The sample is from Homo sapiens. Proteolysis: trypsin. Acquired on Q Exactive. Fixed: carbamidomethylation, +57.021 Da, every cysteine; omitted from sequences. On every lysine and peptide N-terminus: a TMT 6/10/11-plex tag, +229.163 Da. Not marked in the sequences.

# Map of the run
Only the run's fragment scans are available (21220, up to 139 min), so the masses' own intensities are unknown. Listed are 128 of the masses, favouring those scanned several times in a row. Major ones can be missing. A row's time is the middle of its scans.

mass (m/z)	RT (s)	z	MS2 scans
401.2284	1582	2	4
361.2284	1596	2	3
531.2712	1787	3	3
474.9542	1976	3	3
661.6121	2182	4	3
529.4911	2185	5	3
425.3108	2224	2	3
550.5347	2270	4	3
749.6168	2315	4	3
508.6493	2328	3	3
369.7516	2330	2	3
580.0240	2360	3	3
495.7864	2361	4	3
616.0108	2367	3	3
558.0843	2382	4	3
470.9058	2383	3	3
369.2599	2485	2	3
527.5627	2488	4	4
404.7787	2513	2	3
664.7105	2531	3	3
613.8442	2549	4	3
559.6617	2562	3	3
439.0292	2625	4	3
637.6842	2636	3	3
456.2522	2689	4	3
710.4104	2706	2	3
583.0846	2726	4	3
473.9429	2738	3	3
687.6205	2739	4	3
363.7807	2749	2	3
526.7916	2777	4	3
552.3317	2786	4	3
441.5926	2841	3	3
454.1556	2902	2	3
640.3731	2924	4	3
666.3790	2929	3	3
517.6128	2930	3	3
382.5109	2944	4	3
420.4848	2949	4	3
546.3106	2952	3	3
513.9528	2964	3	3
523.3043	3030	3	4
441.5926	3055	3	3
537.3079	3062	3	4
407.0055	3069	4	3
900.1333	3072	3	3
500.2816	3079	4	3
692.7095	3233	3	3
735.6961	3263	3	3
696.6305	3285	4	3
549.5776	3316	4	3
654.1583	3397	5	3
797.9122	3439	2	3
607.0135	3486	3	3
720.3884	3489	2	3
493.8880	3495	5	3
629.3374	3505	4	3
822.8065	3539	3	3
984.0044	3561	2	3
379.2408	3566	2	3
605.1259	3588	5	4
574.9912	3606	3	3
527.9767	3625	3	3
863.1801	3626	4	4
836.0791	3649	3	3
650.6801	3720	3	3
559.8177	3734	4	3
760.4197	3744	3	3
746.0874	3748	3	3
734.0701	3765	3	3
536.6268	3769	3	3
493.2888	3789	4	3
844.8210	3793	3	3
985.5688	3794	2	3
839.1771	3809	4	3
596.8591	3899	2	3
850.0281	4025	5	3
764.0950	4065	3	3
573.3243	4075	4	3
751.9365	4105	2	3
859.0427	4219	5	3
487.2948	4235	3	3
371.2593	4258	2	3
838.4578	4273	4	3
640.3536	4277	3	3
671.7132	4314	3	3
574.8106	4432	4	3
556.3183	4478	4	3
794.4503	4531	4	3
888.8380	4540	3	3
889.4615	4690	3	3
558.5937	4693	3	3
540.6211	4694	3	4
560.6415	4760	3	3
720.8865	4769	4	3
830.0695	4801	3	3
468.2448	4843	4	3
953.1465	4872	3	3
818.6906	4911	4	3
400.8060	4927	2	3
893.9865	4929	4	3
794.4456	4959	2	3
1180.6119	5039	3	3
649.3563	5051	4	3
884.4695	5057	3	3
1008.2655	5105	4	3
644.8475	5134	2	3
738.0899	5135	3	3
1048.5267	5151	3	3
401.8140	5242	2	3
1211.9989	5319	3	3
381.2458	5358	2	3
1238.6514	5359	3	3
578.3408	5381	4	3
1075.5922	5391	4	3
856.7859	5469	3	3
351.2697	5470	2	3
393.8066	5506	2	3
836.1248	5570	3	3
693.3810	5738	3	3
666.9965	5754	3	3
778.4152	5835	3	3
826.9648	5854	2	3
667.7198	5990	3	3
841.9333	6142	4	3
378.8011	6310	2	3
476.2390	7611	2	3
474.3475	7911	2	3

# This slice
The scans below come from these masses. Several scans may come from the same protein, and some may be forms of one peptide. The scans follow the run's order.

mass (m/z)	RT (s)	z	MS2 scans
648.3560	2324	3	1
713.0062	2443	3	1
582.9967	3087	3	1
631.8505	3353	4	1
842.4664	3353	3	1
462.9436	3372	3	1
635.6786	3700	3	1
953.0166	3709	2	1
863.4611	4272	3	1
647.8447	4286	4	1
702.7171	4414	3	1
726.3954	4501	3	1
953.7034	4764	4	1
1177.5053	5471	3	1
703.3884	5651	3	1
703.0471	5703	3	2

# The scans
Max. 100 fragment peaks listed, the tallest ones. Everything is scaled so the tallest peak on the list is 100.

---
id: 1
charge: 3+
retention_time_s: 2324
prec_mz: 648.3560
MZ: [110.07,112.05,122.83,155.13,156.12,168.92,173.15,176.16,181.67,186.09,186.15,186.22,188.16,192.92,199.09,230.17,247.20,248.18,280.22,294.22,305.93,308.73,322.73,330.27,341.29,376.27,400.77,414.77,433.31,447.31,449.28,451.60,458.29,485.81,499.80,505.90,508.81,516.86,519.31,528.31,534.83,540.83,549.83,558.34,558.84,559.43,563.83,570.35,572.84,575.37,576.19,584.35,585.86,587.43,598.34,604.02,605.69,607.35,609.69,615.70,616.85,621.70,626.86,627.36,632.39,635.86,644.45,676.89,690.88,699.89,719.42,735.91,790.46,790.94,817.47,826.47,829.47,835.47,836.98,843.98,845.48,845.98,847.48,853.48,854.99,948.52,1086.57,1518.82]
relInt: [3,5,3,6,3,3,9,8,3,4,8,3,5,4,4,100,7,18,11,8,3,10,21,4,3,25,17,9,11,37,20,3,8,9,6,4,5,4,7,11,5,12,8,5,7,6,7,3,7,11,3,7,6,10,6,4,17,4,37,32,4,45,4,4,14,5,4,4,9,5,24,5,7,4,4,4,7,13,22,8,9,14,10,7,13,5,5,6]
Sequences that fit:
#1 KGPSS(ph)TGASGQAK (prob. 0.90)
Marked peaks: 230.17 is whole tag, 294.22 is b1^2+, 322.73 is b2^2+, 376.27 is y1, 414.77 is b4^2+, 447.31 is y2, 449.28 is b5-H3PO4^2+, 499.80 is b6-H3PO4^2+, 528.31 is b7-H3PO4^2+, 558.34 is y3-NH3, 559.43 is a1, 563.83 is b8-H3PO4^2+, 575.37 is y3, 587.43 is b1, 607.35 is b9-H3PO4^2+, 615.70 is prec-H3PO4^3+, 632.39 is y4, 635.86 is b10-H3PO4^2+, 644.45 is b2, 699.89 is b11-H3PO4^2+, 719.42 is y5, 790.46 is y6, 829.47 is y7-H2O, 847.48 is y7, 948.52 is y8

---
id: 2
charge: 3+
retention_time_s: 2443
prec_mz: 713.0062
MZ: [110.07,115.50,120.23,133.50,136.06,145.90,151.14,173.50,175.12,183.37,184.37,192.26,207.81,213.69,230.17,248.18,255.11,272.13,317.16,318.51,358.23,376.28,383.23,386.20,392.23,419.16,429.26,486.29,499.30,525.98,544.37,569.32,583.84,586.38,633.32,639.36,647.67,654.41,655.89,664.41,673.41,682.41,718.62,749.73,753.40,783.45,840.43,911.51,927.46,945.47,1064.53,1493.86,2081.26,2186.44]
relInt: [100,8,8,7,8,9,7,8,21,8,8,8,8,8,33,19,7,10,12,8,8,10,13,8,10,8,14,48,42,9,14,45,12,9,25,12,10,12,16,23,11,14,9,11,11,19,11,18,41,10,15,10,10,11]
Sequences that fit:
#1 AGAGM(ox)ITQHSSNAS(ph)PINR (prob. 0.99)
Marked peaks: 110.07 is immonium H, 175.12 is y1, 230.17 is whole tag, 272.13 is y2-NH3, 358.23 is b2, 429.26 is b3, 486.29 is b4, 499.30 is y4, 569.32 is b5-CH4SO, 633.32 is b5, 639.36 is y6-H3PO4, 682.41 is b6-CH4SO, 753.40 is y7-H3PO4, 783.45 is b7-CH4SO, 840.43 is y8-H3PO4, 911.51 is b8-CH4SO, 927.46 is y9-H3PO4, 1064.53 is y10-H3PO4

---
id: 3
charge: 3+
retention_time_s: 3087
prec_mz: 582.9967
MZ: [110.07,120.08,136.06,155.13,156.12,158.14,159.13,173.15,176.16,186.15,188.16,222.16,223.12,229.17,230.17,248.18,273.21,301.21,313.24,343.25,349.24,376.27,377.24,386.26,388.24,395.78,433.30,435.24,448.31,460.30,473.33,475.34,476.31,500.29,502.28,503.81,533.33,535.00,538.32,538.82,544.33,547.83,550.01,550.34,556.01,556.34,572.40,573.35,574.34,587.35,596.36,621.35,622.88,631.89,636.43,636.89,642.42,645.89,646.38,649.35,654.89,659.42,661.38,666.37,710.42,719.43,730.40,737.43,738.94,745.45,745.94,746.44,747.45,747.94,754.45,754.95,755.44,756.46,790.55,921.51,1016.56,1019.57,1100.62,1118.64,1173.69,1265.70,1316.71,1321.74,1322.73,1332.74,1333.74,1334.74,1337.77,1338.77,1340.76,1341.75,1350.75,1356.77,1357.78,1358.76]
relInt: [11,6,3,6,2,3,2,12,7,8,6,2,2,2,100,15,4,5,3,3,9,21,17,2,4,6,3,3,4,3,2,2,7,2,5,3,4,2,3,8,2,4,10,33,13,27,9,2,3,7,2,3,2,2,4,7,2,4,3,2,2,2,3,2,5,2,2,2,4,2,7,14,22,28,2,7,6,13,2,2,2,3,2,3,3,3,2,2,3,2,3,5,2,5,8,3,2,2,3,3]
Sequences that fit:
#1 FVGQS(ph)EGKK (prob. 0.99)
Marked peaks: 120.08 is immonium F, 230.17 is whole tag, 349.24 is a1, 376.27 is y1, 377.24 is b1, 395.78 is y3^2+, 448.31 is a2, 460.30 is y4^2+, 476.31 is b2, 533.33 is b3, 550.34 is prec-H3PO4^3+, 587.35 is y7-H3PO4^2+, 636.89 is y8-H3PO4^2+, 661.38 is b4, 730.40 is b5-H3PO4, 790.55 is y3, 1173.69 is y7-H3PO4

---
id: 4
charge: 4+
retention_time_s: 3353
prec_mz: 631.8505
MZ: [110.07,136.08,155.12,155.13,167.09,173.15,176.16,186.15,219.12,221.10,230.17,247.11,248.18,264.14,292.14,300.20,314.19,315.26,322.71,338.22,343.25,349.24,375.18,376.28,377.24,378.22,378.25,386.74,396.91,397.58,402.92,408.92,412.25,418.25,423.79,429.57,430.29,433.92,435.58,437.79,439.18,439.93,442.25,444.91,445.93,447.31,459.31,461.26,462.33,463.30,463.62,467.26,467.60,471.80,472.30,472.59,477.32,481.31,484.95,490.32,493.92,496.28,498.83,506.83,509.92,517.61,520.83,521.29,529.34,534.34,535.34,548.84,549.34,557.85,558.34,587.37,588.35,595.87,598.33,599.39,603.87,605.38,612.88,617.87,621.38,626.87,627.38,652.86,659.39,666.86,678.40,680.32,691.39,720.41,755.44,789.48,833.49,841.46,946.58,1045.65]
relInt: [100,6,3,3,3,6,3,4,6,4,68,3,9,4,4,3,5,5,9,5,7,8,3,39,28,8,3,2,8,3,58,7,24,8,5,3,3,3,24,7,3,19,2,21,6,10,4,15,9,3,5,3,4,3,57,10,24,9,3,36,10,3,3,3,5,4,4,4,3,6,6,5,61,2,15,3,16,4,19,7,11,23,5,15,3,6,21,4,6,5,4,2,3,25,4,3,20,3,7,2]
Sequences that fit:
#1 ISSKS(ph)PGHM(ox)VILDQTK (prob. 0.95)
Marked peaks: 110.07 is immonium H, 219.12 is internal M(ox)V-CO, 230.17 is whole tag, 247.11 is internal M(ox)V, 292.14 is internal PGH, 315.26 is a1, 343.25 is b1, 376.28 is y1, 430.29 is b2, 437.79 is b4^2+, 439.18 is internal PGHM(ox), 444.91 is b8^3+, 459.31 is y2-H2O, 472.30 is b5-H3PO4^2+, 477.32 is y2, 493.92 is b9^3+, 520.83 is b6-H3PO4^2+, 521.29 is b5^2+, 549.34 is b7-H3PO4^2+, 587.37 is y3-H2O, 588.35 is y3-NH3, 598.33 is b7^2+, 605.38 is y3, 617.87 is b8-H3PO4^2+, 666.86 is b8^2+, 691.39 is b9-H3PO4^2+, 720.41 is y4, 833.49 is y5, 946.58 is y6, 1045.65 is y7

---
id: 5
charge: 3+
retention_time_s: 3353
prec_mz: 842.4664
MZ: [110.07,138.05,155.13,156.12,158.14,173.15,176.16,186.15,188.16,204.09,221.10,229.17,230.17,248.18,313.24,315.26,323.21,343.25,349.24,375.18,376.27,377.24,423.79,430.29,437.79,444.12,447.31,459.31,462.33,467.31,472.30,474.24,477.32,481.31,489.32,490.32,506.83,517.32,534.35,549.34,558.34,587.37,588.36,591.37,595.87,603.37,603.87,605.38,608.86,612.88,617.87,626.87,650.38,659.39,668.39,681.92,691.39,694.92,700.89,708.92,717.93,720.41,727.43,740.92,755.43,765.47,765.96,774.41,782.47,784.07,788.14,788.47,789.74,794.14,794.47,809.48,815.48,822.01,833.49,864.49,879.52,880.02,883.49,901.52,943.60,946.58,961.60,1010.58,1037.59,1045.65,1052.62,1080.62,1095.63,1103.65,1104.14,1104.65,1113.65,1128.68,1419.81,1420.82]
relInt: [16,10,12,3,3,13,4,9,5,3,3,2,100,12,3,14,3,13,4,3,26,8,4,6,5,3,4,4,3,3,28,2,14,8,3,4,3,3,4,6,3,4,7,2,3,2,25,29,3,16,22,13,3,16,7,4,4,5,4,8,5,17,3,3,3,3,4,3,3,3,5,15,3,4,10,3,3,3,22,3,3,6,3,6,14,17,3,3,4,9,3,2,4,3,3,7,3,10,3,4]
Sequences that fit:
#1 ISSKS(ph)PGHM(ox)VILDQTK picked at isotope +1 (prob. 0.95)
Marked peaks: 110.07 is immonium H, 230.17 is whole tag, 315.26 is a1, 343.25 is b1, 376.27 is y1, 430.29 is b2, 437.79 is b4^2+, 459.31 is y2-H2O, 472.30 is b5-H3PO4^2+, 477.32 is y2, 489.32 is a3, 517.32 is b3, 549.34 is b7-H3PO4^2+, 587.37 is y3-H2O, 588.36 is y3-NH3, 605.38 is y3, 617.87 is b8-H3PO4^2+, 691.39 is b9-H3PO4^2+, 720.41 is y4, 740.92 is b10-H3PO4^2+, 809.48 is prec-H3PO4^3+, 815.48 is y5-H2O, 833.49 is y5, 943.60 is b5-H3PO4, 946.58 is y6, 1045.65 is y7, 1128.68 is y8-CH4SO, 1419.81 is y11-CH4SO, 1420.82 is y11-CH4SO iso1

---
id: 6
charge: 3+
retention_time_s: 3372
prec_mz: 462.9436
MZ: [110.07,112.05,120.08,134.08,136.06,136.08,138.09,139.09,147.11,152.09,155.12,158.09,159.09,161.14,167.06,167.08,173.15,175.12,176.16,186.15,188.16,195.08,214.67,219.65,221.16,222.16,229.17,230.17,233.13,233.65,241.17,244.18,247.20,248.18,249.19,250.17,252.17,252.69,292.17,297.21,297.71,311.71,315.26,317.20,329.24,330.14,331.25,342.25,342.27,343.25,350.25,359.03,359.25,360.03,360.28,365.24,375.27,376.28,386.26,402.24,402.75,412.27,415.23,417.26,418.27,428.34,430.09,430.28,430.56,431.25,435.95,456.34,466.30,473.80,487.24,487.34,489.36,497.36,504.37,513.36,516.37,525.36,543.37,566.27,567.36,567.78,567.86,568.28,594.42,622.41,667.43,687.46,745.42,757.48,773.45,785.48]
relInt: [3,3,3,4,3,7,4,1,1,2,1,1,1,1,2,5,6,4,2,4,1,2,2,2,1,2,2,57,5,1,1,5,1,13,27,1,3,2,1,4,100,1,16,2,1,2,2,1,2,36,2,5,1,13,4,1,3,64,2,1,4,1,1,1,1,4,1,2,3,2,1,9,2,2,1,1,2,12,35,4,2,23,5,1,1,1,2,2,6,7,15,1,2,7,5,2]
Sequences that fit:
#1 LLS(ph)QFLK (prob. 0.65)
#2 other (prob. 0.35)
Marked peaks: 120.08 is immonium F, 230.17 is whole tag, 315.26 is a1, 343.25 is b1, 359.25 is y1-NH3, 376.28 is y1, 417.26 is y5-H3PO4^2+, 428.34 is a2, 430.28 is prec-H3PO4^3+, 456.34 is b2, 473.80 is y6-H3PO4^2+, 489.36 is y2, 525.36 is b3-H3PO4

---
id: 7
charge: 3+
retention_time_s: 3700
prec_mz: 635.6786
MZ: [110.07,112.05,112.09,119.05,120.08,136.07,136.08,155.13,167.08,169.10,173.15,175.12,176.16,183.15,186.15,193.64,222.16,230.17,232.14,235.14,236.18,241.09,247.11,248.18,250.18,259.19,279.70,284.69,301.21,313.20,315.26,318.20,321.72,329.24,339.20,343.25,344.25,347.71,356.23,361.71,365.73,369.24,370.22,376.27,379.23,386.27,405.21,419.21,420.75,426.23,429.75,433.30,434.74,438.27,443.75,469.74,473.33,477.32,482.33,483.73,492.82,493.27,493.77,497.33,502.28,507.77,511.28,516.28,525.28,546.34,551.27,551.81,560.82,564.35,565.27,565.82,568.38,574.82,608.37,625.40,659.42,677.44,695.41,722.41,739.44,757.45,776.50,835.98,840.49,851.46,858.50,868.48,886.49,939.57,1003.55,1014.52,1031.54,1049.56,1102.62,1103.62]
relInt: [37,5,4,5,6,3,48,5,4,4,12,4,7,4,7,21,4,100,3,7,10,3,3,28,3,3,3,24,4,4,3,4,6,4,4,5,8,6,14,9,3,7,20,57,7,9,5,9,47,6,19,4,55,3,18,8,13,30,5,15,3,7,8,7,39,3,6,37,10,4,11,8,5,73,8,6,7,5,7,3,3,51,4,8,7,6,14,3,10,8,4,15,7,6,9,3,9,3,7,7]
Sequences that fit:
#1 RLS(ph)GNEYVLSTK (prob. 0.99)
Marked peaks: 112.09 is immonium R-NH3, 136.08 is immonium Y, 193.64 is b1^2+, 230.17 is whole tag, 250.18 is b2^2+, 284.69 is b3-H3PO4^2+, 313.20 is b4-H3PO4^2+, 370.22 is b5-H3PO4^2+, 376.27 is y1, 386.27 is b1, 419.21 is b5^2+, 434.74 is b6-H3PO4^2+, 477.32 is y2, 482.33 is b2-NH3, 483.73 is b6^2+, 516.28 is b7-H3PO4^2+, 546.34 is y3-H2O, 564.35 is y3, 565.27 is b7^2+, 565.82 is b8-H3PO4^2+, 568.38 is b3-H3PO4, 625.40 is b4-H3PO4, 659.42 is y4-H2O, 677.44 is y4, 739.44 is b5-H3PO4, 776.50 is y5, 868.48 is b6-H3PO4, 939.57 is y6, 1031.54 is b7-H3PO4

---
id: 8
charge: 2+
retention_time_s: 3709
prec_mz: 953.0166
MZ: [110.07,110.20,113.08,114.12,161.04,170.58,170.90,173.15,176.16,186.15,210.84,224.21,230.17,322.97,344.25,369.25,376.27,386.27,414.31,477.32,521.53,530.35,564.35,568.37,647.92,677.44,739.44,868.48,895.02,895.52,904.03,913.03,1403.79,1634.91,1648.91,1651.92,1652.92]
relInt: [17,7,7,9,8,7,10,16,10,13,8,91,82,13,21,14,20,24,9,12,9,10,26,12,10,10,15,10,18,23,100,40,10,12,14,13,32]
The same neutral mass as scan 7, in a different charge state and at about the same time. The peaks in common include that scan's b1, y1, y2, y3 and y4.
Sequences that fit:
#1 RLS(ph)GNEYVLSTK (prob. 0.98)
Marked peaks: 230.17 is whole tag, 376.27 is y1, 386.27 is b1, 477.32 is y2, 564.35 is y3, 568.37 is b3-H3PO4, 677.44 is y4, 739.44 is b5-H3PO4, 868.48 is b6-H3PO4, 904.03 is prec-H3PO4^2+

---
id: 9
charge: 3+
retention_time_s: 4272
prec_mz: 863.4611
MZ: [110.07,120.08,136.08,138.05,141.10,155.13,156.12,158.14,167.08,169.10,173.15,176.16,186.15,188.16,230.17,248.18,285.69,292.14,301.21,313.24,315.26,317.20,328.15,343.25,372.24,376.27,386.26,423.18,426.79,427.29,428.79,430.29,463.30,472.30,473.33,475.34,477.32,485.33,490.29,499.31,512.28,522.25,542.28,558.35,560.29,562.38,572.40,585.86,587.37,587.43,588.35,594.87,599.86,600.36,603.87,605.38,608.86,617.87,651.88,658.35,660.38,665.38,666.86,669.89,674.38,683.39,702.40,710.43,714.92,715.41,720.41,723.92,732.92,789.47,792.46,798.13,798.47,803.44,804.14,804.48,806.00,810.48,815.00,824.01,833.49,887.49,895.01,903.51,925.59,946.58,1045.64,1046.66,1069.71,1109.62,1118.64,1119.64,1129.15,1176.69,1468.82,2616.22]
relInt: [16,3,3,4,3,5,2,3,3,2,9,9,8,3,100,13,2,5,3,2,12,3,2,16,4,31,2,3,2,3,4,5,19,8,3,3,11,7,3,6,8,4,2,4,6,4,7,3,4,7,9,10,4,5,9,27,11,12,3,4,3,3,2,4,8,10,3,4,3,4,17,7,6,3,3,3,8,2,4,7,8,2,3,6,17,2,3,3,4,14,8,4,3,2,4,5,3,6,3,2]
Against scan 4, the neutral mass is about 63.99 Da heavier. The peaks in common include that scan's b2, y1, y2, y3, y4, y5, y6 and y7.
Sequences that fit:
#1 ISS(ph)KS(ph)PGHMVILDQTK (prob. 0.90)
Marked peaks: 110.07 is immonium H, 230.17 is whole tag, 292.14 is internal PGH, 315.26 is a1, 343.25 is b1, 376.27 is y1, 423.18 is internal PGHM, 428.79 is b4-H3PO4^2+, 430.29 is b2, 477.32 is y2, 499.31 is b3-H3PO4, 512.28 is b5-H3PO4^2+, 522.25 is internal PGHMV, 587.37 is y3-H2O, 588.35 is y3-NH3, 605.38 is y3, 702.40 is y4-H2O, 720.41 is y4, 833.49 is y5, 946.58 is y6, 1045.64 is y7, 1176.69 is y8

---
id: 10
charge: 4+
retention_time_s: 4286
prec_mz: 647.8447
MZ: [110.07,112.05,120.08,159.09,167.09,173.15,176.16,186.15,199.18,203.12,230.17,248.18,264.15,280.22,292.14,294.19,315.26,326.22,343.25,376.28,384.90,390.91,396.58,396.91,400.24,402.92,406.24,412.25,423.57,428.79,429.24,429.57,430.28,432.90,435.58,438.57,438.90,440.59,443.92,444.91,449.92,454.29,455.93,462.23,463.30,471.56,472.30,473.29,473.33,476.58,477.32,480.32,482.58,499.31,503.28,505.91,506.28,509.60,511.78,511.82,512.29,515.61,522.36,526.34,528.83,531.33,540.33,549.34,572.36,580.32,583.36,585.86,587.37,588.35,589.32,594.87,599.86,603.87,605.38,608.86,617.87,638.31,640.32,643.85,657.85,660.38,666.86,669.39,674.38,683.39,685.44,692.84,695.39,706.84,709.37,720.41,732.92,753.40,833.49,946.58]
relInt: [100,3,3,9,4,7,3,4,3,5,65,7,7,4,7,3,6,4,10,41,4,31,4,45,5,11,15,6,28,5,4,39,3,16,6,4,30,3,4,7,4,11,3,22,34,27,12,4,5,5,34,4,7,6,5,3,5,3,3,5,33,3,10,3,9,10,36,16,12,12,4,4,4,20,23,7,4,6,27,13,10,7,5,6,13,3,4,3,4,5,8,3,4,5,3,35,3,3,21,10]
The same neutral mass as scan 9, at another charge and at about the same time. Shared peaks include scan 9's b1, b2, y1, y2, y3, y4, y5 and y6.
Sequences that fit:
#1 ISS(ph)KS(ph)PGHMVILDQTK (prob. 0.80)
#2 IS(ph)SKS(ph)PGHMVILDQTK (prob. 0.15)
Marked peaks for the first candidate: 110.07 is immonium H, 230.17 is whole tag, 292.14 is internal PGH, 294.19 is y3-H2O^2+, 315.26 is a1, 343.25 is b1, 376.28 is y1, 428.79 is b4-H3PO4^2+, 430.28 is b2, 471.56 is b8^3+, 477.32 is y2, 499.31 is b3-H3PO4, 512.29 is b5-H3PO4^2+, 587.37 is y3-H2O, 588.35 is y3-NH3, 589.32 is b7-H3PO4^2+, 605.38 is y3, 638.31 is b7^2+, 657.85 is b8-H3PO4^2+, 706.84 is b8^2+, 720.41 is y4, 833.49 is y5, 946.58 is y6

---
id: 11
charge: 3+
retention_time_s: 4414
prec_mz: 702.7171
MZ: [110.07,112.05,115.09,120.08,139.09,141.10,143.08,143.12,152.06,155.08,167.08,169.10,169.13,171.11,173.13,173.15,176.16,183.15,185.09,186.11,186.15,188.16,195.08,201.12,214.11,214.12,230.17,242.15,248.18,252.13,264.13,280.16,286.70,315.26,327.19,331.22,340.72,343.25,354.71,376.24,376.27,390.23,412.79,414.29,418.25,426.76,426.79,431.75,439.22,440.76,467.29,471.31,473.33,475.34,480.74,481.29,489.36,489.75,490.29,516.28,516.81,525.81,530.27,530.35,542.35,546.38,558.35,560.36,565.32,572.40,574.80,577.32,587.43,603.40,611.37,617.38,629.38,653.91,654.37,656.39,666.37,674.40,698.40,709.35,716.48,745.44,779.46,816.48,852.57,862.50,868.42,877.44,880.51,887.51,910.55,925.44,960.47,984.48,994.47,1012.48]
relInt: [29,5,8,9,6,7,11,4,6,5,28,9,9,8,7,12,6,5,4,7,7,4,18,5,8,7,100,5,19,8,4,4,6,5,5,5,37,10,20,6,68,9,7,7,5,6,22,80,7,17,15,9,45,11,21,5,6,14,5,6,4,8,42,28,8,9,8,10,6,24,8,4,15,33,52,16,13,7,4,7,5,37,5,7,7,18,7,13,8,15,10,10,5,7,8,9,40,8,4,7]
Sequences that fit:
#1 LAGAS(ph)PATVAAAAAGSGPK (prob. 0.99)
Marked peaks: 214.12 is internal AAA, 230.17 is whole tag, 242.15 is internal VAA, 315.26 is a1, 343.25 is b1, 376.27 is y1, 414.29 is b2, 471.31 is b3, 473.33 is y2, 530.35 is y3, 542.35 is b4, 611.37 is b5-H3PO4, 617.38 is y4, 656.39 is y5-H2O, 674.40 is y5, 709.35 is b5, 745.44 is y6, 779.46 is b7-H3PO4, 816.48 is y7, 877.44 is b7, 880.51 is b8-H3PO4, 887.51 is y8, 960.47 is b8-H2O

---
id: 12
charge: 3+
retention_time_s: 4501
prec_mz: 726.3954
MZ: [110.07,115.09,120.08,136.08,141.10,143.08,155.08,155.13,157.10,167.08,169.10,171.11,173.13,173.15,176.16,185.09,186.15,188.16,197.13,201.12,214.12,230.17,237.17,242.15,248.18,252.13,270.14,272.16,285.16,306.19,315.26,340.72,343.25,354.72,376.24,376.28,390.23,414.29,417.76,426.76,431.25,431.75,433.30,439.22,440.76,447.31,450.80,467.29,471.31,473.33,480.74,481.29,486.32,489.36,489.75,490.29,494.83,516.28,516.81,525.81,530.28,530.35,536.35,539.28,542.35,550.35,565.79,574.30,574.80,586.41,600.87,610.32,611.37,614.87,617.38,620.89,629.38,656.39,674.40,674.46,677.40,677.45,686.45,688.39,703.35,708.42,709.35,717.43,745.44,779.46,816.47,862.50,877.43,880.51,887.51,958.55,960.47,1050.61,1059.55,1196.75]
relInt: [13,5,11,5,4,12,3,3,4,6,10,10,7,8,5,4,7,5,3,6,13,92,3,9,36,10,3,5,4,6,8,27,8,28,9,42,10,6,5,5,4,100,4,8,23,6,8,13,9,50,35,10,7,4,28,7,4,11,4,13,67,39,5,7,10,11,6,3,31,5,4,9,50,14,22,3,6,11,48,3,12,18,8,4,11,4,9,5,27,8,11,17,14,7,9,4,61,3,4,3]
Sequences that fit:
#1 LAGAS(ph)PATVAAAAAAGSGPK (prob. 0.99)
Marked peaks: 214.12 is internal AAA, 230.17 is whole tag, 237.17 is y2^2+, 242.15 is internal VAA, 252.13 is internal PAT-H2O, 270.14 is internal PAT, 272.16 is internal ATV, 285.16 is internal AAAA, 315.26 is a1, 343.25 is b1, 376.28 is y1, 414.29 is b2, 471.31 is b3, 473.33 is y2, 530.35 is y3, 542.35 is b4, 611.37 is b5-H3PO4, 617.38 is y4, 656.39 is y5-H2O, 674.40 is y5, 708.42 is b6-H3PO4, 709.35 is b5, 745.44 is y6, 779.46 is b7-H3PO4, 816.47 is y7, 877.43 is b7, 880.51 is b8-H3PO4, 887.51 is y8, 958.55 is y9, 960.47 is b8-H2O, 1050.61 is b10-H3PO4, 1059.55 is b9-H2O

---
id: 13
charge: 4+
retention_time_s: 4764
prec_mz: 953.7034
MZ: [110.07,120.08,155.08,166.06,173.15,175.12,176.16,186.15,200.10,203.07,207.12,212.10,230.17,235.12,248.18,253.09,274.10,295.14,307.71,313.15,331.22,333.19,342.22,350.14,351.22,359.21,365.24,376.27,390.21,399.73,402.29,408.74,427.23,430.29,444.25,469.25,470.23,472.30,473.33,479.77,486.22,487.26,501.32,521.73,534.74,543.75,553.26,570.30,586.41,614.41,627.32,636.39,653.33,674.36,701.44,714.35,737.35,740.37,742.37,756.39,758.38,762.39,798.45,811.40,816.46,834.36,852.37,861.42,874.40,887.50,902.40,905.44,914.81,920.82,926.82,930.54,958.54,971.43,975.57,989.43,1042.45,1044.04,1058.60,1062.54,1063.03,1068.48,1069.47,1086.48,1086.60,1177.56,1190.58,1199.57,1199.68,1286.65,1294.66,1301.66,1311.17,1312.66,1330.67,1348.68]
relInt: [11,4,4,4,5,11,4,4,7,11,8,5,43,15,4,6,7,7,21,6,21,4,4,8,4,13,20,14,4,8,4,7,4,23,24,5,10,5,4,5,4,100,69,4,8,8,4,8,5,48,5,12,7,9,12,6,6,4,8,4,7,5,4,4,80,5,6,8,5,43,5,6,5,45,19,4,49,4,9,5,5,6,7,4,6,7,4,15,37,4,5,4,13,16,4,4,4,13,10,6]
Sequences that fit: none found

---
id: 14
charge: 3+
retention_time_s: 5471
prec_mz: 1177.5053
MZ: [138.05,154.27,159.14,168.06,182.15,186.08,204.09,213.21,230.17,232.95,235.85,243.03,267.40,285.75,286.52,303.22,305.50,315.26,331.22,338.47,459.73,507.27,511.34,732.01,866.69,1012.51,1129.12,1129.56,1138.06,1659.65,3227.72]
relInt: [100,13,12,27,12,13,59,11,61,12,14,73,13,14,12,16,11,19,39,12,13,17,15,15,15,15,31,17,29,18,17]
Sequences that fit: no peptide assigned

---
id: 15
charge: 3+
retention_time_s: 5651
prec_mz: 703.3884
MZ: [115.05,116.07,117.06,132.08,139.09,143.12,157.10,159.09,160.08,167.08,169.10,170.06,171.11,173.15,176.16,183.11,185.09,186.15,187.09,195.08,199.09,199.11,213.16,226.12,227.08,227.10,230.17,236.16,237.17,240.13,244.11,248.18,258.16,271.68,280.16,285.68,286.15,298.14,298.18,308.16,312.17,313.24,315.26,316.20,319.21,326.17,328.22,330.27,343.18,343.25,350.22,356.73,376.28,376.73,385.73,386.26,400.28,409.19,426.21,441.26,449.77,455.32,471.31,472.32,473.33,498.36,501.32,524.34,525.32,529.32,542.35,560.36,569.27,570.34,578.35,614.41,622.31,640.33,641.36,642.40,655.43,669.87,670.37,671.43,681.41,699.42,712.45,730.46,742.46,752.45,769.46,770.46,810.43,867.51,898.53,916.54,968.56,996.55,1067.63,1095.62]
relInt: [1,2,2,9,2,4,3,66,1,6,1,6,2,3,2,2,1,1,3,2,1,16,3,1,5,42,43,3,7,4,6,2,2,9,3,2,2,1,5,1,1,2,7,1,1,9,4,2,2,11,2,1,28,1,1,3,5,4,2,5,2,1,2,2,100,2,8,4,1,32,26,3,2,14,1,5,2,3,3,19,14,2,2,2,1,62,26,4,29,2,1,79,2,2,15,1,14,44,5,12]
Sequences that fit: unknown

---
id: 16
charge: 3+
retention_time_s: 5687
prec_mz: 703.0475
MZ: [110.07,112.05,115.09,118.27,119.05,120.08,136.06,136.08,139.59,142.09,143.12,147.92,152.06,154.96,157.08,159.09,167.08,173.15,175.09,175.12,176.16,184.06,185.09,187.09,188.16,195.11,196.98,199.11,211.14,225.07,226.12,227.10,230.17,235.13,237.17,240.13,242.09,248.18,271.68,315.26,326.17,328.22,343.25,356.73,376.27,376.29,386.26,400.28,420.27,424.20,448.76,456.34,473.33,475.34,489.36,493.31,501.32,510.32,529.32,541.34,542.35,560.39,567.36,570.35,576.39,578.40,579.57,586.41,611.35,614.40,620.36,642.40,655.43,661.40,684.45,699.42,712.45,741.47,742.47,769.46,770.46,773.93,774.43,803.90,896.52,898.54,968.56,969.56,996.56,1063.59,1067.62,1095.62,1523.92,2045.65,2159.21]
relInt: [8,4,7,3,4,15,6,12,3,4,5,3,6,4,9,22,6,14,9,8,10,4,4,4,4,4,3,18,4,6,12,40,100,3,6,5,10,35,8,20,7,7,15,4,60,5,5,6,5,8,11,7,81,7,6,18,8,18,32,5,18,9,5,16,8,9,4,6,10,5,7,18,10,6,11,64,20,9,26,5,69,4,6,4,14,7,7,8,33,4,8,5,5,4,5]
Sequences that fit: unidentified

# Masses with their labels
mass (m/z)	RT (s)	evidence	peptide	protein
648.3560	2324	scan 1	KGPSS(ph)TGASGQAK	SLTM
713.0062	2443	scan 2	AGAGM(ox)ITQHSSNAS(ph)PINR	SLTM
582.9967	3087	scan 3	FVGQS(ph)EGKK	SLTM
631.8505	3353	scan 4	ISSKS(ph)PGHM(ox)VILDQTK	SLTM
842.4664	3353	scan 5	ISSKS(ph)PGHM(ox)VILDQTK picked at isotope +1	SLTM
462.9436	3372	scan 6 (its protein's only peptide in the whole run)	LLS(ph)QFLK (uncertain)	CCDC65 (or a close relative), if the peptide is right (rests on one peptide)
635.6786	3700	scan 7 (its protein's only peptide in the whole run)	RLS(ph)GNEYVLSTK	PDE8A (rests on one peptide)
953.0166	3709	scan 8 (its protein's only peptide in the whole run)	RLS(ph)GNEYVLSTK	PDE8A (rests on one peptide)
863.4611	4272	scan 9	ISS(ph)KS(ph)PGHMVILDQTK	SLTM
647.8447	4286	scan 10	ISS(ph)KS(ph)PGHMVILDQTK (site uncertain)	SLTM
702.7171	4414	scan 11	LAGAS(ph)PATVAAAAAGSGPK	a variant or close relative of FLII
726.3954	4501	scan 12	LAGAS(ph)PATVAAAAAAGSGPK	FLII
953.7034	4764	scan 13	unknown	-
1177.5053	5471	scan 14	unknown	-
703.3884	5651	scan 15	unknown	-
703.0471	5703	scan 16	unknown	-

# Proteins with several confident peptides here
- Scans 1, 2, 3, 4, 5, 9 and 10: 4 peptides of SAFB-like transcription modulator (SLTM, Q9NWH9). These scans cover residues 340-352, 549-564, 796-804 and 989-1006 of its 1034 residues.
- Scans 11 and 12: 2 peptides of Protein flightless-1 homolog (FLII, Q13045) or of its close relatives.